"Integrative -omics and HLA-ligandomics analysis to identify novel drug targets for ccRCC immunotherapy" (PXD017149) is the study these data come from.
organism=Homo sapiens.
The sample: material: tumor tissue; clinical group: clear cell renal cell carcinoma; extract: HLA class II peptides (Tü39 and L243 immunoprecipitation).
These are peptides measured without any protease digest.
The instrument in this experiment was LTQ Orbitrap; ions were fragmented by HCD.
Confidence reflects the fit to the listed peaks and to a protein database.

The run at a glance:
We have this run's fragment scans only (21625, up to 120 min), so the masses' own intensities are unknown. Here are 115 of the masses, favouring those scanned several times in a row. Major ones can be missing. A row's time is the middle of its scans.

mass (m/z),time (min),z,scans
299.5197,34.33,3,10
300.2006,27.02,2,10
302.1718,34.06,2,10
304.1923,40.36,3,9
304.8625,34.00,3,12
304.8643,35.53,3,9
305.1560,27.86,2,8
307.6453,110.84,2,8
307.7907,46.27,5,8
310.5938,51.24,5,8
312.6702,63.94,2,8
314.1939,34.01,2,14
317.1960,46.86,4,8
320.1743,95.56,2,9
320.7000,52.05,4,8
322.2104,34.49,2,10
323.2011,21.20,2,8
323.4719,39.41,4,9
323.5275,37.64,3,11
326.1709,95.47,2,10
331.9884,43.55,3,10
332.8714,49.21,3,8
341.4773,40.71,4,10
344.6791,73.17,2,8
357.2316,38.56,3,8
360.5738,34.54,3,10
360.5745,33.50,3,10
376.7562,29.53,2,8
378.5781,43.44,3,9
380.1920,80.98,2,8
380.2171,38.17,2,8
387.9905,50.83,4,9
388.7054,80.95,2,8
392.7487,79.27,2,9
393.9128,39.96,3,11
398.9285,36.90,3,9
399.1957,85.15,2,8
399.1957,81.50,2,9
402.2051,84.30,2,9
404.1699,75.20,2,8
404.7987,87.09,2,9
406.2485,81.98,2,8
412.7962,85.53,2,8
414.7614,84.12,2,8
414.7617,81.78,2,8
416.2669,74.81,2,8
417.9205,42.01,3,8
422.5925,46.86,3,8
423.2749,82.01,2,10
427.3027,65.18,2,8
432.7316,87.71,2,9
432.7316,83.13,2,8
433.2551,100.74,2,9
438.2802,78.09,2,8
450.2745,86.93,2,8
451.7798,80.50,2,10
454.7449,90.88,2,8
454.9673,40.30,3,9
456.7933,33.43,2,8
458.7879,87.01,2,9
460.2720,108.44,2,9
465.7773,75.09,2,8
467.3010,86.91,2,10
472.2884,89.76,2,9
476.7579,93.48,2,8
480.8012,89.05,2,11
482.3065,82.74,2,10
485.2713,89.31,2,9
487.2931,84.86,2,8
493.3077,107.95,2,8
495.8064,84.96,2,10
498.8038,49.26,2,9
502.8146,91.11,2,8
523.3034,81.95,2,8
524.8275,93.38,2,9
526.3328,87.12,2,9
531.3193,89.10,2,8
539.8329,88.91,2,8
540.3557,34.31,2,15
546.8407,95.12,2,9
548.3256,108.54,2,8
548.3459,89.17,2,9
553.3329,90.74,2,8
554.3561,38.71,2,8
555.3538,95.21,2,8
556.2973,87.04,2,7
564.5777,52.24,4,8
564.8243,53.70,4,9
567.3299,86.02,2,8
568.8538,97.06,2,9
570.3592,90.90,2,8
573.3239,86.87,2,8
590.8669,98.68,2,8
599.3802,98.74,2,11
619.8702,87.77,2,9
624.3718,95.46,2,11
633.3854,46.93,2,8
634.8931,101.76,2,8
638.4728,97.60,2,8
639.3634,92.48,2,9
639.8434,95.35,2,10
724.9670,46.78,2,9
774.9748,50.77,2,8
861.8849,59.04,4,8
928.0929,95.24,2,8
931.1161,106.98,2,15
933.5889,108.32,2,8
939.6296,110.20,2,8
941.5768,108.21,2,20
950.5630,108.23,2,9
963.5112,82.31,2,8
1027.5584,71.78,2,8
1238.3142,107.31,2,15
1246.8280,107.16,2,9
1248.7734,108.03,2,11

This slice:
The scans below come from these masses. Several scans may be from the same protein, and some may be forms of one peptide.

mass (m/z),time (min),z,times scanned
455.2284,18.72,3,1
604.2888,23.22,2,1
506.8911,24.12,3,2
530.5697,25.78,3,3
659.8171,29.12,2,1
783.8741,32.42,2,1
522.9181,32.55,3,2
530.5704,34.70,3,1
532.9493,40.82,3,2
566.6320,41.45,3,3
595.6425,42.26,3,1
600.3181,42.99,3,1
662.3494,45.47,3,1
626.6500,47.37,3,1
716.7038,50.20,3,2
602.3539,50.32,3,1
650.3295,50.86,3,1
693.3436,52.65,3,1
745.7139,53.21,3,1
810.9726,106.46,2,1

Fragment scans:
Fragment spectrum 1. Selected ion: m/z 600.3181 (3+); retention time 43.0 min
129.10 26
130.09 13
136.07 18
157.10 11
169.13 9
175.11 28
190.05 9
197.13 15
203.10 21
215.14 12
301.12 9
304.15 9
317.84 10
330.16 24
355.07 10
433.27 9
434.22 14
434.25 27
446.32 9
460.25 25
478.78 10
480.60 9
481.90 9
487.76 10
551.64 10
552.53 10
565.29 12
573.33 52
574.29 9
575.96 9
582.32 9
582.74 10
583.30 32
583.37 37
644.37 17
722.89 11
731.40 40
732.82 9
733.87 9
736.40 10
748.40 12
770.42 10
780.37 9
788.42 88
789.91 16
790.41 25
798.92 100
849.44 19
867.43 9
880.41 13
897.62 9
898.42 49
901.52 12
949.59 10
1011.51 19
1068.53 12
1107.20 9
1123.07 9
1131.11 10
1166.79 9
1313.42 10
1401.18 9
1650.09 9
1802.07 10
Peak identities:
- y3 +PST, 304.15
- y4 +R, 460.25
- y5 +L, 573.33
- y6 +A, 644.37
- y7 +S, 731.40
- y8 +G, 788.42
- y15 2+, 798.92
- y16 2+ +T, 849.44
- b2 +TT, 203.10
- b8, 898.42
- b9 +L, 1011.51
- b10 +G, 1068.53
- b14 2+, 748.40
- y8-H2O, 770.42
- y15-H2O 2+, 789.91
- b8-H2O, 880.41
- a2, 175.11
- immonium Y, 136.07
- y15-H2O 2+ isotope, 790.41
Candidates:
1) TTSTRTYSLGSALRPST | 90%

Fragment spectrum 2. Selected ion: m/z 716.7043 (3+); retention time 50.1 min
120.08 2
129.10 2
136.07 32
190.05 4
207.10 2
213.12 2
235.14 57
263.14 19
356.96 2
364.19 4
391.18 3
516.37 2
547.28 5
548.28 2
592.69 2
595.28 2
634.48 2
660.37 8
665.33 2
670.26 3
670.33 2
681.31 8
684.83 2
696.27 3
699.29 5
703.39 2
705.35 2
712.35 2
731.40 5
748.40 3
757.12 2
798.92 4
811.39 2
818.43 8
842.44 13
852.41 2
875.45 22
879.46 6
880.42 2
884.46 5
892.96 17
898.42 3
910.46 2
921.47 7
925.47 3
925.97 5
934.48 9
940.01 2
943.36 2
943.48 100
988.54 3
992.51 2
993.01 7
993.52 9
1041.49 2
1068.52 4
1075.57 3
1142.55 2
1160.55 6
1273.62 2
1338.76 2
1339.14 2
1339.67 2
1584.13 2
Peak identities:
- y2 +TS, 207.10
- y4 +PS, 391.18
- y5 +R, 547.28
- y6 +L, 660.37
- y7 +A, 731.40
- y8 +S, 818.43
- y9 +G, 875.45
- y10 +L, 988.54
- y11 +S, 1075.57
- y13 +TY, 1339.67
- y14 2+ +R, 748.40
- y15 2+ +T, 798.92
- y16 2+ +S, 842.44
- y17 2+ +T, 892.96
- y18 2+ +T, 943.48
- y19 2+ +V, 993.01
- b2 +YV, 263.14
- b3 +T, 364.19
- b8, 910.46
- b10 +YS, 1160.55
- b11 +L, 1273.62
- b16 2+, 879.46
- y18-H2O 2+, 934.48
- b10-H2O, 1142.55
- a2, 235.14
- immonium Y, 136.07
- y5 isotope, 548.28
- y19 2+ isotope, 993.52
Candidates:
1) YVTTSTRTYSLGSALRPSTS | 99%

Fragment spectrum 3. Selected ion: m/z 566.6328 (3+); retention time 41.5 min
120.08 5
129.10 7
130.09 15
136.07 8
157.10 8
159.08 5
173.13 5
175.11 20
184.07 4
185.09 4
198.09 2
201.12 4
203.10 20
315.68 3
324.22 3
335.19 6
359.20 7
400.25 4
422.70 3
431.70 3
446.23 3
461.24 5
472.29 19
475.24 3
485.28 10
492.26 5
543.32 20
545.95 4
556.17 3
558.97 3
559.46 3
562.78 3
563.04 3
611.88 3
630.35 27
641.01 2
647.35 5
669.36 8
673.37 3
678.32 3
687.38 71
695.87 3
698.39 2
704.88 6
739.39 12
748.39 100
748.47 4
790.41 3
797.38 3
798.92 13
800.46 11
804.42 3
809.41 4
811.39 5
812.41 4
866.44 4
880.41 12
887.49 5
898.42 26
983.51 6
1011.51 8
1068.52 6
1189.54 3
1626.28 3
Compared with scan 1, the neutral mass is about 101.06 Da lighter. Shared peaks include that scan's b2, b8, b9, b10 and b14 2+. Shifted by that mass: that scan's y4 to 359.20 (y3 here), y5 to 472.29 (y4 here), y6 to 543.32 (y5 here), y7 to 630.35 (y6 here), y8 to 687.38 (y7 here).
Peak identities:
- y3 +RPS, 359.20
- y4 +L, 472.29
- y5 +A, 543.32
- y6 +S, 630.35
- y6 2+, 315.68
- y7 +G, 687.38
- y8 +L, 800.46
- y9 +S, 887.49
- y13 2+, 704.88
- y15 2+ +TS, 798.92
- b2 +TT, 203.10
- b7, 811.39
- b8 +S, 898.42
- b9 +L, 1011.51
- b10 +G, 1068.52
- b14 2+, 748.39
- y7-H2O, 669.36
- y7-H2O 2+, 335.19
- y13-H2O 2+, 695.87
- y15-NH3 2+, 790.41
- b2-H2O, 185.09
- b8-H2O, 880.41
- b14-H2O 2+, 739.39
- a2, 175.11
- a9, 983.51
- int SA, 159.08
- int SL-CO, 173.13
- int SL, 201.12
- int TSTR, 446.23
- immonium Y, 136.07
Candidates:
1) TTSTRTYSLGSALRPS | 99%

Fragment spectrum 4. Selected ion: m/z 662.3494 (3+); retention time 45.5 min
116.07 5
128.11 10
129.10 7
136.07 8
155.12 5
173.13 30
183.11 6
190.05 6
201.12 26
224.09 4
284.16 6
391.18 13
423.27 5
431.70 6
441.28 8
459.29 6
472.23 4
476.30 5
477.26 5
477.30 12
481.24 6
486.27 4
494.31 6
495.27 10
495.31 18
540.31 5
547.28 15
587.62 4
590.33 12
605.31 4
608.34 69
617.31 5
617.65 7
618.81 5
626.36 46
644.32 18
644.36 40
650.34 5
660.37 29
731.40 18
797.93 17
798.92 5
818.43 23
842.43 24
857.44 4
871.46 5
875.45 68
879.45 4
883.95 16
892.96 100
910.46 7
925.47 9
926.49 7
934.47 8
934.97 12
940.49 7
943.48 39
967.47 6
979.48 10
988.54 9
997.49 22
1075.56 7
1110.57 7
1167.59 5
Compared with scan 2, this peptide measures about 163.06 Da lighter. Shared peaks include scan 2's y8, y9, y10, y11, y15 2+, y16 2+, y17 2+ and y18 2+. Shifted by that mass, divided by the ion's charge: that scan's b3 to 201.12 (b2 here), b10 to 997.49 (b9 here), b11 to 1110.57 (b10 here), b16 2+ to 797.93 (b15 2+ here).
Peak identities:
- y4, 391.18
- y5 +R, 547.28
- y6 +L, 660.37
- y7 +A, 731.40
- y8 +S, 818.43
- y9 +G, 875.45
- y10 +L, 988.54
- y11 +S, 1075.56
- y15 2+, 798.92
- y16 2+ +S, 842.43
- y17 2+ +T, 892.96
- y18 2+ +T, 943.48
- b2 +VT, 201.12
- b8, 910.46
- b9 +S, 997.49
- b10 +L, 1110.57
- b11 +G, 1167.59
- b15 2+, 797.93
- b18 2+ +PST, 940.49
- y9-H2O, 857.44
- y17-H2O 2+, 883.95
- y18-H2O 2+, 934.47
- y18-NH3 2+, 934.97
- b2-H2O, 183.11
- b3-H2O, 284.16
- b5-H2O, 472.23
- b9-H2O, 979.48
- b12-H2O 2+, 618.81
- a2, 173.13
- immonium Y, 136.07
Candidates:
1) VTTSTRTYSLGSALRPSTS | 99%

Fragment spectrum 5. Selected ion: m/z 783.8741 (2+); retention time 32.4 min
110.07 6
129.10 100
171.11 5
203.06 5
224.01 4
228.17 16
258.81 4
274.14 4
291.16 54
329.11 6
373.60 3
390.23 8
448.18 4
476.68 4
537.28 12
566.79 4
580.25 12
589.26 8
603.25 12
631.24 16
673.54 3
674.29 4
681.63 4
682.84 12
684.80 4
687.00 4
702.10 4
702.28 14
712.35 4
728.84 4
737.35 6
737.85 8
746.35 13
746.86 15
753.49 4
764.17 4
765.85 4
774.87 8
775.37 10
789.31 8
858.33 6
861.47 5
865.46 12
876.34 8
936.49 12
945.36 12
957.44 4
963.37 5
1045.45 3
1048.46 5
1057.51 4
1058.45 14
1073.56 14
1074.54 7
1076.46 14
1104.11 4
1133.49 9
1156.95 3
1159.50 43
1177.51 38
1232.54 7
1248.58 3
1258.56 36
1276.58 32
Peak identities:
- y3 +KSG, 291.16
- y4 +V, 390.23
- y9, 865.46
- y10 +A, 936.49
- y11 +H, 1073.56
- y11 2+, 537.28
- y14 2+ +GSF, 682.84
- b2 +SD, 203.06
- b6, 631.24
- b7 +A, 702.28
- b8 +S, 789.31
- b9 +S, 876.34
- b10 +S, 963.37
- b11 +L, 1076.46
- b12 +T, 1177.51
- b12 2+, 589.26
- b13 +V, 1276.58
- b15 2+ +KS, 746.35
- y3-NH3, 274.14
- b4-H2O, 329.11
- b9-H2O, 858.33
- b10-H2O, 945.36
- b11-H2O, 1058.45
- b12-H2O, 1159.50
- b12-H2O 2+, 580.25
- b13-H2O, 1258.56
- b15-H2O 2+, 737.35
- a6, 603.25
- a7, 674.29
- a11, 1048.46
- a13, 1248.58
- parent-H2O 2+, 774.87
- int VK, 228.17
- immonium H, 110.07
- b15-H2O 2+ isotope, 737.85
- b15 2+ isotope, 746.86
- parent-H2O 2+ isotope, 775.37
Candidates:
1) SDGSFHASSSLTVKSG | 99%

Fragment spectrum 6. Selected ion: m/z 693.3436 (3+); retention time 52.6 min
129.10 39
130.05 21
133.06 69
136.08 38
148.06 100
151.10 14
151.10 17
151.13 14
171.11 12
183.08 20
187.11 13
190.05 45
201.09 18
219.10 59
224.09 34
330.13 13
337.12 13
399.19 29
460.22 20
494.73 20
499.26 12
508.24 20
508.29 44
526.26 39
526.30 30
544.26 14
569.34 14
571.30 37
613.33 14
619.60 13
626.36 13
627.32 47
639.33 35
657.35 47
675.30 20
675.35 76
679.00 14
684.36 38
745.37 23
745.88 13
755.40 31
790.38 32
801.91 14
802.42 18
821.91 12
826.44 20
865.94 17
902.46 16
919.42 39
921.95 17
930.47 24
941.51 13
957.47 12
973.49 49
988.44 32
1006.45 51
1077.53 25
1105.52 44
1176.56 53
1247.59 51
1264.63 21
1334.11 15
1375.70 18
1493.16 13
Peak identities:
- y1 +E, 148.06
- y2 +A, 219.10
- y8, 902.46
- y9 +A, 973.49
- b4, 499.26
- b5 +Q, 627.32
- b6 +Y, 790.38
- b7 +E, 919.42
- b7 2+, 460.22
- b8 +S, 1006.45
- b9 +V, 1105.52
- b10 +A, 1176.56
- b11 +A, 1247.59
- b12 +K, 1375.70
- b13 2+ +N, 745.37
- b14 2+ +L, 801.91
- b15 2+ +Q, 865.94
- b16 2+ +E, 930.47
- y1-H2O, 130.05
- y2-H2O, 201.09
- y3-H2O, 330.13
- y11-H2O 2+, 571.30
- b8-H2O, 988.44
- b8-H2O 2+, 494.73
- b9-H2O 2+, 544.26
- b16-NH3 2+, 921.95
- b17-NH3 2+, 957.47
- a2, 187.11
- a9, 1077.53
- int VA, 171.11
- immonium Y, 136.08
- b13 2+ isotope, 745.88
- b14 2+ isotope, 802.42
Candidates:
1) DVRQQYESVAAKNLQEAE | 99%

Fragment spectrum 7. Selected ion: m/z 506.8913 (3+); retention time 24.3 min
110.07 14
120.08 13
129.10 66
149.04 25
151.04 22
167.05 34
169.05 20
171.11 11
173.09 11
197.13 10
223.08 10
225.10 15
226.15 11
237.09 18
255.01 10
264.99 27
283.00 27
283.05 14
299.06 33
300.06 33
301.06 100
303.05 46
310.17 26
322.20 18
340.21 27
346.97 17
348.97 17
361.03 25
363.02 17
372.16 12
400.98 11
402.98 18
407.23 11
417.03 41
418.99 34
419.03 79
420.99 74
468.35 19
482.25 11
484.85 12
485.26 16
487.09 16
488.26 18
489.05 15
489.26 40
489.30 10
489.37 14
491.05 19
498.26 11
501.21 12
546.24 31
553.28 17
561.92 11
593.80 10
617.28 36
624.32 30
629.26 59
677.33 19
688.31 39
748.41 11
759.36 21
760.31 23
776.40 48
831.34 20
Peak identities:
- y4, 546.24
- y5 +A, 617.28
- y6 +A, 688.31
- y7 +A, 759.36
- b2 +SH, 225.10
- b3 +F, 372.16
- b4 +E, 501.21
- b5 +Q, 629.26
- b6 +M, 760.31
- b7 +A, 831.34
- y4-CH4SO, 482.25
- y5-CH4SO, 553.28
- y6-CH4SO, 624.32
- immonium H, 110.07
- immonium F, 120.08
Candidates:
1) SHFEQMAAASM[+15.9949]HR | 98%

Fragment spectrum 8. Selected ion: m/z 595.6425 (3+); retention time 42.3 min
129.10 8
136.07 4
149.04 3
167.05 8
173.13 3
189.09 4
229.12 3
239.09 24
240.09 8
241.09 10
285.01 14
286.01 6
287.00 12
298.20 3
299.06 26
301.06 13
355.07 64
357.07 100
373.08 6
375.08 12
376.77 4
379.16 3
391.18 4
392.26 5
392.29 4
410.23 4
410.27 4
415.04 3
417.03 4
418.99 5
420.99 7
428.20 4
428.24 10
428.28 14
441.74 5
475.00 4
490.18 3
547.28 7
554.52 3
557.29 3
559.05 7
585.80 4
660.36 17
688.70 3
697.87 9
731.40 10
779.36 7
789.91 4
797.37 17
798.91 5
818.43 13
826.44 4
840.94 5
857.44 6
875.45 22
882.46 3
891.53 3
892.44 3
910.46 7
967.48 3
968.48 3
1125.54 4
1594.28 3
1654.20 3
Against scan 4, this peptide measures about 200.12 Da lighter. Shared peaks include scan 4's y4, y6, y7, y8, y9 and y15 2+. Moved by the same mass, divided by the ion's charge: that scan's b9 to 797.37 (b7 here), b10 to 910.46 (b8 here), b11 to 967.48 (b9 here), b15 2+ to 697.87 (b13 2+ here).
Peak identities:
- y4, 391.18
- y6 +LR, 660.36
- y7 +A, 731.40
- y8 +S, 818.43
- y9 +G, 875.45
- y15 2+, 798.91
- b2 +TS, 189.09
- b5 +TRT, 547.28
- b7 +YS, 797.37
- b8 +L, 910.46
- b9 +G, 967.48
- b11 +SA, 1125.54
- b13 2+ +LR, 697.87
- b15 2+ +PS, 789.91
- y9-H2O, 857.44
- b7-H2O, 779.36
- b8-H2O, 892.44
- a8, 882.46
- immonium Y, 136.07
- b9 isotope, 968.48
Candidates:
1) TSTRTYSLGSALRPSTS | 99%

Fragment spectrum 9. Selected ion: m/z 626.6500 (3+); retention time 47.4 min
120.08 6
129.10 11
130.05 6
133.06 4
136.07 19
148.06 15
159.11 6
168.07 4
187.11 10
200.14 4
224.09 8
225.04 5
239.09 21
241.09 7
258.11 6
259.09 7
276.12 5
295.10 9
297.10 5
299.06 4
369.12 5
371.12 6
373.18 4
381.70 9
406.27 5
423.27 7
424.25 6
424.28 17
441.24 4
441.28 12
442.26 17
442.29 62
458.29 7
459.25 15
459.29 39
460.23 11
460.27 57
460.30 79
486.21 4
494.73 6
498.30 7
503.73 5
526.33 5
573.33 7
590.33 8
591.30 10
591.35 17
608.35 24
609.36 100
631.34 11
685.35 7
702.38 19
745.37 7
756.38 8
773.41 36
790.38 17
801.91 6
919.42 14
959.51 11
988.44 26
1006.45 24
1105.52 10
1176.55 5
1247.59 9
Relative to scan 6, this peptide measures about 200.08 Da lighter. The peaks in common include scan 6's b7, b8, b9, b10, b11, b13 2+, b14 2+ and y1. Shifted by that mass: scan 6's y8 to 702.38 (y6 here), y9 to 773.41 (y7 here).
Peak identities:
- y1 +E, 148.06
- y2 +Q, 276.12
- y5 +KNL, 631.34
- y6 +A, 702.38
- y7 +A, 773.41
- y9 +SV, 959.51
- b6, 790.38
- b7 +E, 919.42
- b8 +S, 1006.45
- b8 2+, 503.73
- b9 +V, 1105.52
- b10 +A, 1176.55
- b11 +A, 1247.59
- b13 2+ +KN, 745.37
- b14 2+ +L, 801.91
- y1-H2O, 130.05
- y2-H2O, 258.11
- y2-NH3, 259.09
- y4-NH3, 486.21
- y6-NH3, 685.35
- y7-NH3, 756.38
- b8-H2O, 988.44
- b8-H2O 2+, 494.73
- a2, 187.11
- immonium Y, 136.07
Candidates:
1) DVRQQYESVAAKNLQE | 99%

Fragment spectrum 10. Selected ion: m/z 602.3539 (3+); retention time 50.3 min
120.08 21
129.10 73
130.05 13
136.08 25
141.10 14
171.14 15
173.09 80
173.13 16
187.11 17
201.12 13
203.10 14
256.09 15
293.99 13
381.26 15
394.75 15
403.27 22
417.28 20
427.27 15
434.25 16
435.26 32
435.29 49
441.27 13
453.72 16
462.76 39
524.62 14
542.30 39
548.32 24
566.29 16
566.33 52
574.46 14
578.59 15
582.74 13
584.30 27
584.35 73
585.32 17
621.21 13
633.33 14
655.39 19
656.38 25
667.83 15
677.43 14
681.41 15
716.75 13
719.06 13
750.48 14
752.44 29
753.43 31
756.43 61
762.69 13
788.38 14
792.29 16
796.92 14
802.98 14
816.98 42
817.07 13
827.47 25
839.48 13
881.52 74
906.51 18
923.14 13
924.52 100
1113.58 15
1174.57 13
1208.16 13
Peak identities:
- y2 +PG, 173.09
- y6, 542.30
- y7 +L, 655.39
- y8 +T, 756.43
- y9 +A, 827.47
- y10 +P, 924.52
- y10 2+, 462.76
- b7, 750.48
- b8 +M, 881.52
- b8 2+, 441.27
- b16 2+, 816.98
- y10-H2O, 906.51
- int PKVSLM, 656.38
Candidates:
1) KPPKVSLMPATLARAAPG | 90%

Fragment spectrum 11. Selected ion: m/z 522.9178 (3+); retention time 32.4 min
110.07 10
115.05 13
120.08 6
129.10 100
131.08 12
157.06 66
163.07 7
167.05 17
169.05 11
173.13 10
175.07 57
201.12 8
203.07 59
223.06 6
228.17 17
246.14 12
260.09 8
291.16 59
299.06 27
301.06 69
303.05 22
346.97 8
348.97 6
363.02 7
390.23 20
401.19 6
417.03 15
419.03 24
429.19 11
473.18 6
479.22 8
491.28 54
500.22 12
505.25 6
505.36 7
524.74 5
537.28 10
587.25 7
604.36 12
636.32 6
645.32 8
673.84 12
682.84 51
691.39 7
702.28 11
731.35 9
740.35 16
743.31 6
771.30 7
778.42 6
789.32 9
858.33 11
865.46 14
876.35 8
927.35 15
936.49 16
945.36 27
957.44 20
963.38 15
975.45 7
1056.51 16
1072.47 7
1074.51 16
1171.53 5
Same neutral mass as scan 5, at another charge and at about the same time. The peaks in common include that scan's b9, b10, y3, y4, y9, y10, y11 2+ and y14 2+.
Peak identities:
- y2 +SG, 163.07
- y3 +K, 291.16
- y4 +V, 390.23
- y5 +T, 491.28
- y5 2+, 246.14
- y6 +L, 604.36
- y7 +S, 691.39
- y8 +S, 778.42
- y9 +S, 865.46
- y10 +A, 936.49
- y11 2+ +H, 537.28
- y14 2+ +GSF, 682.84
- y15 2+ +D, 740.35
- b2 +SD, 203.07
- b3 +G, 260.09
- b7, 702.28
- b8 +S, 789.32
- b9 +S, 876.35
- b10 +S, 963.38
- y13-H2O 2+, 645.32
- y14-H2O 2+, 673.84
- y15-H2O 2+, 731.35
- b8-H2O, 771.30
- b9-H2O, 858.33
- b10-H2O, 945.36
- b10-H2O 2+, 473.18
- a2, 175.07
- int SL-CO, 173.13
- int SL, 201.12
- int VK, 228.17
- int GSFH, 429.19
- immonium H, 110.07
- immonium F, 120.08
Candidates:
1) SDGSFHASSSLTVKSG | 99%

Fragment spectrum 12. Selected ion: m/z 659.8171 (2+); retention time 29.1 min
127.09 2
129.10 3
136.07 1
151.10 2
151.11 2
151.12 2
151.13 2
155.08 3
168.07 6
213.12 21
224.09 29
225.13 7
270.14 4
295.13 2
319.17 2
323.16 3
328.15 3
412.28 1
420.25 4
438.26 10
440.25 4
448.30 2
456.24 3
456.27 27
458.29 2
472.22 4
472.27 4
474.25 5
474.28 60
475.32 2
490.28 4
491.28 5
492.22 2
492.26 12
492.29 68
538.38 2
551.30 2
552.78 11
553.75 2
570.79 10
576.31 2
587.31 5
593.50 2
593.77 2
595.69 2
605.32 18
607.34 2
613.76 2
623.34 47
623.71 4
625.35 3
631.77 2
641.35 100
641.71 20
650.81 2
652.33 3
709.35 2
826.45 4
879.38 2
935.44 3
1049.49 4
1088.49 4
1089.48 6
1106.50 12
Peak identities: none
Candidates: none found

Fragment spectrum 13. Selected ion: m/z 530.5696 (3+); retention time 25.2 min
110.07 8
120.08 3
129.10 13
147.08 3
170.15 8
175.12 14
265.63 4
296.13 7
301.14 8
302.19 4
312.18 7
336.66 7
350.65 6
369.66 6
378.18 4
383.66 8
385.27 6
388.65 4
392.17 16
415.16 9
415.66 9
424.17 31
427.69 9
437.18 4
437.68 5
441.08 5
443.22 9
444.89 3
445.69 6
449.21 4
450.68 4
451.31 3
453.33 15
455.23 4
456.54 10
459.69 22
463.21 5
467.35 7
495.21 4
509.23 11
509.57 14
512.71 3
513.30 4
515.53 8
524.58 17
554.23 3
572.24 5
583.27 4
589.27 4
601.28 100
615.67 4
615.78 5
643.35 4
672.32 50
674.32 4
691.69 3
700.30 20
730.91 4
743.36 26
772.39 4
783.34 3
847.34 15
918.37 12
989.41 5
Against scan 7, the neutral mass is about 71.03 Da heavier. Shifted by that mass: that scan's b2 to 296.13 (b3 here), b4 to 572.24 (b5 here), b5 to 700.30 (b6 here).
Peak identities:
- y1 +R, 175.12
- y2 +H, 312.18
- y4 2+ +SM, 265.63
- y5 +A, 601.28
- y5 2+, 301.14
- y6 +A, 672.32
- y6 2+, 336.66
- y7 +A, 743.36
- b3 +ASH, 296.13
- b5 +FE, 572.24
- b6 +Q, 700.30
- b6 2+, 350.65
- b7 +M[+15.9949], 847.34
- b7 2+, 424.17
- b8 +A, 918.37
- b8 2+, 459.69
- b9 +A, 989.41
- b9 2+, 495.21
- y5-H2O, 583.27
- b5-H2O, 554.23
- b7-CH4SO, 783.34
- b7-H2O 2+, 415.16
- b7-NH3 2+, 415.66
- b8-H2O 2+, 450.68
- parent-CH4SO 3+, 509.23
- immonium H, 110.07
- immonium F, 120.08
- parent-CH4SO 3+ isotope, 509.57
Candidates:
1) ASHFEQM[+15.9949]AAASMHR | 99%

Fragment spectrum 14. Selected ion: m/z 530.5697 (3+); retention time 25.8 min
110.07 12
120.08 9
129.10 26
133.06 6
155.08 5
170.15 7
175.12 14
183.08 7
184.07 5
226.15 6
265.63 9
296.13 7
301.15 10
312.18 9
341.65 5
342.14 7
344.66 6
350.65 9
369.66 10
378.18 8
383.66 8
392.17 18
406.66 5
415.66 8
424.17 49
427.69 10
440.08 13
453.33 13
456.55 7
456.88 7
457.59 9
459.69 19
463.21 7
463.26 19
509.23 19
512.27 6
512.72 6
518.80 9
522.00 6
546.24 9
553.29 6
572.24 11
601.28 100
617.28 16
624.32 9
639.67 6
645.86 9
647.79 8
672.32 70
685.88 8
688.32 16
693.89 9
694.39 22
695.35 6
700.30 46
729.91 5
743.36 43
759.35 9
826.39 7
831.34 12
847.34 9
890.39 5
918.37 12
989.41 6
The same precursor as scan 13. Recurring here: that scan's b9, y1, y2, y4 2+, y5, y5 2+, y6 and y7.
Peak identities:
- y1 +R, 175.12
- y2 +H, 312.18
- y4 2+ +SM, 265.63
- y5 +A, 601.28
- y5 2+, 301.15
- y6 +A, 672.32
- y7 +A, 743.36
- y8 +M[+15.9949], 890.39
- y11 2+ +FEQ, 647.79
- b3 +ASH, 296.13
- b5 +FE, 572.24
- b6 +Q, 700.30
- b6 2+, 350.65
- b7 +M[+15.9949], 847.34
- b7 2+, 424.17
- b8 +A, 918.37
- b8 2+, 459.69
- b9 +A, 989.41
- y8-CH4SO, 826.39
- b6-H2O 2+, 341.65
- b6-NH3 2+, 342.14
- b7-NH3 2+, 415.66
- parent-CH4SO 3+, 509.23
- immonium H, 110.07
- immonium F, 120.08
Candidates:
1) ASHFEQM[+15.9949]AAASMHR | 85%
2) ASHFEQMAAASM[+15.9949]HR | 15%

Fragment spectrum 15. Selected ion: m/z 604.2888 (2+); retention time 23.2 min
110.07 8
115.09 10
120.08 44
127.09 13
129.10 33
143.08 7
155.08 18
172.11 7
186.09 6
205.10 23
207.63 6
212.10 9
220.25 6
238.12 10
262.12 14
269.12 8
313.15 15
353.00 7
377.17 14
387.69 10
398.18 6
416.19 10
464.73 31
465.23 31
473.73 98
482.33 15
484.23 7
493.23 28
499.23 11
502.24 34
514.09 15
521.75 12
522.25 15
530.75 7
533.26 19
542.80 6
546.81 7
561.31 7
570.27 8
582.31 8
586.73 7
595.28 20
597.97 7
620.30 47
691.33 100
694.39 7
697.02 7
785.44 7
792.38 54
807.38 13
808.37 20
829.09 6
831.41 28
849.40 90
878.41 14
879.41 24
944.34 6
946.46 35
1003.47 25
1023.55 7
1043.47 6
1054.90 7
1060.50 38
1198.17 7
Peak identities:
- y4, 377.17
- y5 +R, 533.26
- y6 +S, 620.30
- y7 +A, 691.33
- y8 +T, 792.38
- y9 +G, 849.40
- y10 +P, 946.46
- y10 2+, 473.73
- y11 +G, 1003.47
- y11 2+, 502.24
- y12 +G, 1060.50
- y12 2+, 530.75
- b2 +FG, 205.10
- b3 +G, 262.12
- b5 +PG, 416.19
- b9, 831.41
- y8-H2O 2+, 387.69
- y11-H2O 2+, 493.23
- y12-NH3, 1043.47
- y12-H2O 2+, 521.75
- b5-H2O, 398.18
- b6-H2O, 499.23
- b7-H2O, 570.27
- parent-H2O 2+, 595.28
- int GP-CO, 127.09
- int GP, 155.08
- int GGP, 212.10
- int GGPG, 269.12
- int GPGT, 313.15
- immonium F, 120.08
- y12-H2O 2+ isotope, 522.25
Candidates:
1) FGGPGTASRPSSS | 99%

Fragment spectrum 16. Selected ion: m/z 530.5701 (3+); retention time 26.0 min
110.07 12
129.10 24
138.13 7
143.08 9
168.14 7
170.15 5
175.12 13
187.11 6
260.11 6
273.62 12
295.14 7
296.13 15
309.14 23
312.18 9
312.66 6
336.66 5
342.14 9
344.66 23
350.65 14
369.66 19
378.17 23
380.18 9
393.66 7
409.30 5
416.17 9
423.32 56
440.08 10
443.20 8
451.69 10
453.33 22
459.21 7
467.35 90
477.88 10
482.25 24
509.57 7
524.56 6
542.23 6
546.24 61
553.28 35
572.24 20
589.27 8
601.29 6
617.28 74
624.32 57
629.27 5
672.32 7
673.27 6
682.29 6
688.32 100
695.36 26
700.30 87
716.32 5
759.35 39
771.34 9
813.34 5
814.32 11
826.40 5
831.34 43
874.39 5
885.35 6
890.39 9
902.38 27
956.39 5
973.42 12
Same precursor as scan 14 and at about the same time. A modification may sit on another residue here, which would move the fragments between the two sites. Shared peaks include that scan's b3, b5, b6, b6 2+, y1, y2 and y8.
Peak identities:
- y1 +R, 175.12
- y2 +H, 312.18
- y3 +M[+15.9949], 459.21
- y4 +S, 546.24
- y4 2+, 273.62
- y5 +A, 617.28
- y5 2+, 309.14
- y6 +A, 688.32
- y6 2+, 344.66
- y7 +A, 759.35
- y7 2+, 380.18
- y8 +M, 890.39
- y12 2+, 716.32
- y12 3+, 477.88
- b3 +ASH, 296.13
- b4 +F, 443.20
- b5 +E, 572.24
- b6 +Q, 700.30
- b6 2+, 350.65
- b7 +M, 831.34
- b7 2+, 416.17
- b8 +A, 902.38
- b8 2+, 451.69
- b9 +A, 973.42
- y4-CH4SO, 482.25
- y5-CH4SO, 553.28
- y6-CH4SO, 624.32
- y6-CH4SO 2+, 312.66
- y7-CH4SO, 695.36
- y8-CH4SO, 826.40
- b6-H2O, 682.29
- b6-NH3 2+, 342.14
- b7-H2O, 813.34
- b7-NH3, 814.32
- b8-NH3, 885.35
- b9-NH3, 956.39
- a6, 672.32
- a8, 874.39
- parent-H2O 3+, 524.56
- int AA, 143.08
- int HFEQ, 542.23
- immonium H, 110.07
Candidates:
1) ASHFEQMAAASM[+15.9949]HR | 99%

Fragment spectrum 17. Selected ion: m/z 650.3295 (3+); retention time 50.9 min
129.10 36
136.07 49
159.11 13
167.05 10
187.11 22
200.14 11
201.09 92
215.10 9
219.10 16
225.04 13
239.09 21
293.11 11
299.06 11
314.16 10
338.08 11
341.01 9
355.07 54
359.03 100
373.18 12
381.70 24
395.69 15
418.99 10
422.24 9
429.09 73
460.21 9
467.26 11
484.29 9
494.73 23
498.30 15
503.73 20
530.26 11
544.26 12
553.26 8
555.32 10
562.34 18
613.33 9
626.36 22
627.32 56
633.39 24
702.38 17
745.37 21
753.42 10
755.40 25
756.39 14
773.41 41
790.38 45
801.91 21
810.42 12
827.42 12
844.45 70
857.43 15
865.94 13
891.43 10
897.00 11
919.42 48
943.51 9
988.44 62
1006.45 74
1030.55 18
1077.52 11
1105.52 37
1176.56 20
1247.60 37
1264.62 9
Compared with scan 9, this peptide measures about 71.04 Da heavier. The peaks in common include that scan's b7, b8, b8 2+, b9, b10, b11, b13 2+ and b14 2+. Shifted by that mass: that scan's y1 to 219.10 (y2 here), y5 to 702.38 (y6 here), y6 to 773.41 (y7 here), y7 to 844.45 (y8 here), y9 to 1030.55 (y10 here).
Peak identities:
- y2 +EA, 219.10
- y6, 702.38
- y7 +A, 773.41
- y8 +A, 844.45
- y9 +V, 943.51
- y10 +S, 1030.55
- b2 +DV, 215.10
- b5 +RQQ, 627.32
- b5 2+, 314.16
- b6 +Y, 790.38
- b6 2+, 395.69
- b7 +E, 919.42
- b7 2+, 460.21
- b8 +S, 1006.45
- b8 2+, 503.73
- b9 +V, 1105.52
- b9 2+, 553.26
- b10 +A, 1176.56
- b11 +A, 1247.60
- b13 2+ +KN, 745.37
- b14 2+ +L, 801.91
- b15 2+ +Q, 865.94
- y2-H2O, 201.09
- y7-H2O, 755.40
- y8-NH3, 827.42
- b8-H2O, 988.44
- b8-H2O 2+, 494.73
- b9-H2O 2+, 544.26
- b15-NH3 2+, 857.43
- a2, 187.11
- a7, 891.43
- a9, 1077.52
- int AK, 200.14
- int YE, 293.11
- int KNLQ, 484.29
- immonium Y, 136.07
Candidates:
1) DVRQQYESVAAKNLQEA | 99%

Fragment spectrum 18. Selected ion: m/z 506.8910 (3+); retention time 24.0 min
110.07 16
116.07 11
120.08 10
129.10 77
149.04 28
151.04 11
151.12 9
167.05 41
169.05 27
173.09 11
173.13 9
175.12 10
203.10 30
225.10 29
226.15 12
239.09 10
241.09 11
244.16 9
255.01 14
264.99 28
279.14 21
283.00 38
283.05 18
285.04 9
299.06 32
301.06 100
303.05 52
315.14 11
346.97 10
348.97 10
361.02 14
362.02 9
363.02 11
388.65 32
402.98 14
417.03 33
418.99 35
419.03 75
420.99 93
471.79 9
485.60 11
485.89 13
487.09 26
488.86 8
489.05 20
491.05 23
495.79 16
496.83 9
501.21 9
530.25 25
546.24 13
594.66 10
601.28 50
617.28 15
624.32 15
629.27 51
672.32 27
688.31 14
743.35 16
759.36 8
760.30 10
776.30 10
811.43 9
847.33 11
The same precursor as scan 7 and at about the same time. A modification may sit on another residue here, which would move the fragments between the two sites. The peaks in common include that scan's b2, b4 and b5.
Peak identities:
- y1 +R, 175.12
- y4 +SMH, 530.25
- y5 +A, 601.28
- y6 +A, 672.32
- y7 +A, 743.35
- b2 +SH, 225.10
- b4 +FE, 501.21
- b5 +Q, 629.27
- b5 2+, 315.14
- b6 +M[+15.9949], 776.30
- b6 2+, 388.65
- b7 +A, 847.33
- immonium H, 110.07
- immonium F, 120.08
Candidates:
1) SHFEQM[+15.9949]AAASMHR | 95%

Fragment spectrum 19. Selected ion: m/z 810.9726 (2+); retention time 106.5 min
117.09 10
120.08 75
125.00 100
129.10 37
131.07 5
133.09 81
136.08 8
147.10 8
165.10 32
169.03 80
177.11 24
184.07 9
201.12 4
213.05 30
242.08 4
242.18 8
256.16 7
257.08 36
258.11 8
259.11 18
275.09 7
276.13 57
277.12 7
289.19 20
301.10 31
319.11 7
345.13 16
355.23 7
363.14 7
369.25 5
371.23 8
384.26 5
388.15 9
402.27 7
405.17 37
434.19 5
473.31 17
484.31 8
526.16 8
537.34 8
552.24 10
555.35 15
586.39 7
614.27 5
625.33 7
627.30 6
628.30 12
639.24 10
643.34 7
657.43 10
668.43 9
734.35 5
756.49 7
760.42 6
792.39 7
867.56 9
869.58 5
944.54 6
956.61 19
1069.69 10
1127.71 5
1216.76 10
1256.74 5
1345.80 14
Peak identities:
- y3 +KAA, 289.19
- y4 +L, 402.27
- y5 +A, 473.31
- y6 +I, 586.39
- y7 +A, 657.43
- y8 +V, 756.49
- y9 +L, 869.58
- y10 +S, 956.61
- y11 +I, 1069.69
- y12 +F, 1216.76
- y13 +E, 1345.80
- b2 +FQ, 276.13
- b3 +E, 405.17
- b4 +F, 552.24
- y4-H2O, 384.26
- b2-NH3, 259.11
- b3-NH3, 388.15
- b6-H2O, 734.35
- int AIA, 256.16
- int VAIA, 355.23
- int AIAL, 369.25
- int SLVA, 371.23
- immonium F, 120.08
Candidates:
1) FQEFISLVAIALKAA | 99%

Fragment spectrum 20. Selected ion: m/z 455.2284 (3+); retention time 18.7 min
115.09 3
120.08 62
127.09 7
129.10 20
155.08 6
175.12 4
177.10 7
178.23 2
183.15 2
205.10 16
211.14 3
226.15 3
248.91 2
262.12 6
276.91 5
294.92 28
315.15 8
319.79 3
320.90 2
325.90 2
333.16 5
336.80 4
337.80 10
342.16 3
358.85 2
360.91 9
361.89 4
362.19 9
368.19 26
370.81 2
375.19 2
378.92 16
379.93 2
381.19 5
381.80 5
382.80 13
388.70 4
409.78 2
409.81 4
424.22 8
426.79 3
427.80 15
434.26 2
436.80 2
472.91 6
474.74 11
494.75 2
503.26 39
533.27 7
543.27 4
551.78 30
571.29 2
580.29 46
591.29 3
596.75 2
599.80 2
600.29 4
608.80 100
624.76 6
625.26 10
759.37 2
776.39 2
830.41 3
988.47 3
Against scan 15, this peptide measures about 156.10 Da heavier. The peaks in common include that scan's b2 and b3. Shifted by that mass, divided by the ion's charge: scan 15's y4 to 533.27 (y5 here), y11 2+ to 580.29 (y12 2+ here), y12 2+ to 608.80 (y13 2+ here).
Peak identities:
- y1 +R, 175.12
- y5, 533.27
- y7 2+ +SR, 388.70
- y8 2+ +A, 424.22
- y9 2+ +T, 474.74
- y10 2+ +G, 503.26
- y11 3+ +P, 368.19
- y12 2+ +G, 580.29
- y13 2+ +G, 608.80
- b2 +FG, 205.10
- b3 +G, 262.12
- y7-NH3, 759.37
- y8-NH3, 830.41
- y10-NH3, 988.47
- y10-NH3 2+, 494.75
- y12-H2O 2+, 571.29
- y13-H2O 2+, 599.80
- y13-NH3 2+, 600.29
- a2, 177.10
- int GP-CO, 127.09
- int GP, 155.08
- immonium F, 120.08
Candidates:
1) FGGPGTASRPSSSR | 99%

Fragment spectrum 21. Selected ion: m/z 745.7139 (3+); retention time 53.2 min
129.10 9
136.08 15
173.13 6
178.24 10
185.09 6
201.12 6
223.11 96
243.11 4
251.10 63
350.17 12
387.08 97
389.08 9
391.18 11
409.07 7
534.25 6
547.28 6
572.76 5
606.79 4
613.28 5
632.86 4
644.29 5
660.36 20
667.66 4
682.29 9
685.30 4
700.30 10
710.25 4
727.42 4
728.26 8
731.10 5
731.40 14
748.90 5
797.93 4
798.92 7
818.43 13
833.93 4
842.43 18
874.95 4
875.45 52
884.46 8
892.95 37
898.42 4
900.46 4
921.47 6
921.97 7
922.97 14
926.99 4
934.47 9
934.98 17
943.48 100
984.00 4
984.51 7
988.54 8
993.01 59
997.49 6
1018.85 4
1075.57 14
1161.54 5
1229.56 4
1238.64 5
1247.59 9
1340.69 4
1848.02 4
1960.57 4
Compared with scan 2, the neutral mass is about 87.03 Da heavier. Recurring here: that scan's y9, y10, y11, y15 2+, y16 2+, y17 2+, y18 2+ and y19 2+. Moved by the same mass, divided by the ion's charge: scan 2's b2 to 350.17 (b3 here), b8 to 997.49 (b9 here), b10 to 1247.59 (b11 here), b16 2+ to 922.97 (b17 2+ here).
Peak identities:
- y4, 391.18
- y5 +R, 547.28
- y6 +L, 660.36
- y7 +A, 731.40
- y8 +S, 818.43
- y9 +G, 875.45
- y10 +L, 988.54
- y11 +S, 1075.57
- y12 +Y, 1238.64
- y15 2+ +TRT, 798.92
- y16 2+ +S, 842.43
- y17 2+ +T, 892.95
- y18 2+ +T, 943.48
- y19 2+ +V, 993.01
- b2 +SY, 251.10
- b3 +V, 350.17
- b9, 997.49
- b11 +YS, 1247.59
- b17 2+, 922.97
- y16-NH3 2+, 833.93
- y18-H2O 2+, 934.47
- y18-NH3 2+, 934.98
- y19-H2O 2+, 984.00
- b5-H2O, 534.25
- b11-H2O, 1229.56
- a2, 223.11
- int VT-CO, 173.13
- int PS, 185.09
- int VT, 201.12
- immonium Y, 136.08
- y19-H2O 2+ isotope, 984.51
Candidates:
1) SYVTTSTRTYSLGSALRPSTS | 99%

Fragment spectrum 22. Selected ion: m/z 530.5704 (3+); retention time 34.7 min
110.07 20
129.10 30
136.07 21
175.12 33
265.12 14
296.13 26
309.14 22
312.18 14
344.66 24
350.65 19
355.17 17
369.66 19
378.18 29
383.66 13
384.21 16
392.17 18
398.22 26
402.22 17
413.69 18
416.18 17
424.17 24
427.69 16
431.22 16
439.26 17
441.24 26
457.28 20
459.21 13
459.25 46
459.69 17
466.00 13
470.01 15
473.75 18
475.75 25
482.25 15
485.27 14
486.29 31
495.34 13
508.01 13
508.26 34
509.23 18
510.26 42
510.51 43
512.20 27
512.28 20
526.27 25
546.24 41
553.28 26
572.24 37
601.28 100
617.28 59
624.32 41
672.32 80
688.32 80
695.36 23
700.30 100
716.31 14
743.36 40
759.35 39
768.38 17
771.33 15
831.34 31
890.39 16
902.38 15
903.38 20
The same precursor as scan 16, but 9 min later. Shared peaks include that scan's y4, y5, y5 2+, y6, y6 2+, y7, y8 and y12 2+.
Peak identities:
- y1 +R, 175.12
- y2 +H, 312.18
- y3 +M[+15.9949], 459.21
- y4 +S, 546.24
- y5 +A, 617.28
- y5 2+, 309.14
- y6 +A, 688.32
- y6 2+, 344.66
- y7 +A, 759.35
- y8 +M, 890.39
- y12 2+, 716.31
- b3 +ASH, 296.13
- b5 +FE, 572.24
- b6 +Q, 700.30
- b6 2+, 350.65
- b7 +M, 831.34
- b7 2+, 416.18
- b8 +A, 902.38
- y4-CH4SO, 482.25
- y5-CH4SO, 553.28
- y6-CH4SO, 624.32
- y7-CH4SO, 695.36
- parent-CH4SO 3+, 509.23
- immonium H, 110.07
Candidates:
1) ASHFEQMAAASM[+15.9949]HR | 99%

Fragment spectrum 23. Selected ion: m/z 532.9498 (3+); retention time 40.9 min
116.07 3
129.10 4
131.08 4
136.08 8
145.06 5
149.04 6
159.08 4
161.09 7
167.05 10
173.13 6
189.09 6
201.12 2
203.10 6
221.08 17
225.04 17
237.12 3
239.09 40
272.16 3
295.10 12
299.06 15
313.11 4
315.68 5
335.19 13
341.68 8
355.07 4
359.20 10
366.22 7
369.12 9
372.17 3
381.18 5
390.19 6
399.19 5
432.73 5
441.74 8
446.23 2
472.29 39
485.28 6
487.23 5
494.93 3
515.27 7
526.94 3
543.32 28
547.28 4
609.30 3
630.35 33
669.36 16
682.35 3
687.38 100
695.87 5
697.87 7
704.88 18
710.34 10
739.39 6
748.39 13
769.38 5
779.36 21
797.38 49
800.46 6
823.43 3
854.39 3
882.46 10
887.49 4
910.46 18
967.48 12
Relative to scan 3, this peptide measures about 101.05 Da lighter. The peaks in common include that scan's y4, y5, y6, y6 2+, y7, y8, y9 and y13 2+. Shifted by that mass, divided by the ion's charge: scan 3's b7 to 710.34 (b6 here), b8 to 797.38 (b7 here), b9 to 910.46 (b8 here), b10 to 967.48 (b9 here), b14 2+ to 697.87 (b13 2+ here).
Peak identities:
- y2 +PS, 203.10
- y3 +R, 359.20
- y4 +L, 472.29
- y5 +A, 543.32
- y5 2+, 272.16
- y6 +S, 630.35
- y6 2+, 315.68
- y7 +G, 687.38
- y8 +L, 800.46
- y9 +S, 887.49
- y13 2+, 704.88
- y14 2+ +S, 748.39
- b2 +TS, 189.09
- b4 +TR, 446.23
- b5 +T, 547.28
- b6 +Y, 710.34
- b7 +S, 797.38
- b7 2+, 399.19
- b8 +L, 910.46
- b9 +G, 967.48
- b13 2+, 697.87
- y7-H2O, 669.36
- y7-H2O 2+, 335.19
- y13-H2O 2+, 695.87
- y14-H2O 2+, 739.39
- b7-H2O, 779.36
- b7-H2O 2+, 390.19
- a2, 161.09
- a6, 682.35
- a7, 769.38
- a8, 882.46
- parent-H2O 3+, 526.94
- int SA-CO, 131.08
- int GS, 145.06
- int SA, 159.08
- int SL-CO, 173.13
- int SL, 201.12
- immonium Y, 136.08
Candidates:
1) TSTRTYSLGSALRPS | 99%

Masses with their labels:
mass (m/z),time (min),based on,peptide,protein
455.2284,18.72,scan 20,FGGPGTASRPSSSR,VIM
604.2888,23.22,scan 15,FGGPGTASRPSSS,VIM
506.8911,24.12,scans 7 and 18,SHFEQMAAASM[+15.9949]HR,QSOX1
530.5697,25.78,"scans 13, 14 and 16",ASHFEQM[+15.9949]AAASMHR,QSOX1
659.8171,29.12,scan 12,no label,-
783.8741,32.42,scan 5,SDGSFHASSSLTVKSG,FCGRT
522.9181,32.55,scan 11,SDGSFHASSSLTVKSG,FCGRT
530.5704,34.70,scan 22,ASHFEQMAAASM[+15.9949]HR,QSOX1
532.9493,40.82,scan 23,TSTRTYSLGSALRPS,VIM
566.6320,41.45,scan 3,TTSTRTYSLGSALRPS,VIM
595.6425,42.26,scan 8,TSTRTYSLGSALRPSTS,VIM
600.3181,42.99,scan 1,TTSTRTYSLGSALRPST,VIM
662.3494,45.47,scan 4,VTTSTRTYSLGSALRPSTS,VIM
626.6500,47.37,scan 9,DVRQQYESVAAKNLQE,VIM
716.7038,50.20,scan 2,YVTTSTRTYSLGSALRPSTS,VIM
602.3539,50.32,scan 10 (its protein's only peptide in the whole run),KPPKVSLMPATLARAAPG,TAPBP (rests on one peptide)
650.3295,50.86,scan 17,DVRQQYESVAAKNLQEA,VIM
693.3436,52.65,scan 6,DVRQQYESVAAKNLQEAE,VIM
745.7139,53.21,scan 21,SYVTTSTRTYSLGSALRPSTS,VIM
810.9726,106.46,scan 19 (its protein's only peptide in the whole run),FQEFISLVAIALKAA,S100A12 (rests on one peptide)

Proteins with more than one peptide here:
- Scans 1, 2, 3, 4, 6, 8, 9, 15, 17, 20, 21 and 23: 12 peptides of Vimentin (VIM, P08670). These scans cover residues 15-49 and 271-288 of its 466 residues.
- Scans 7, 13, 14, 16, 18 and 22: 2 peptides of Sulfhydryl oxidase 1 (QSOX1, O00391). These scans cover residues 453-466 of its 747 residues.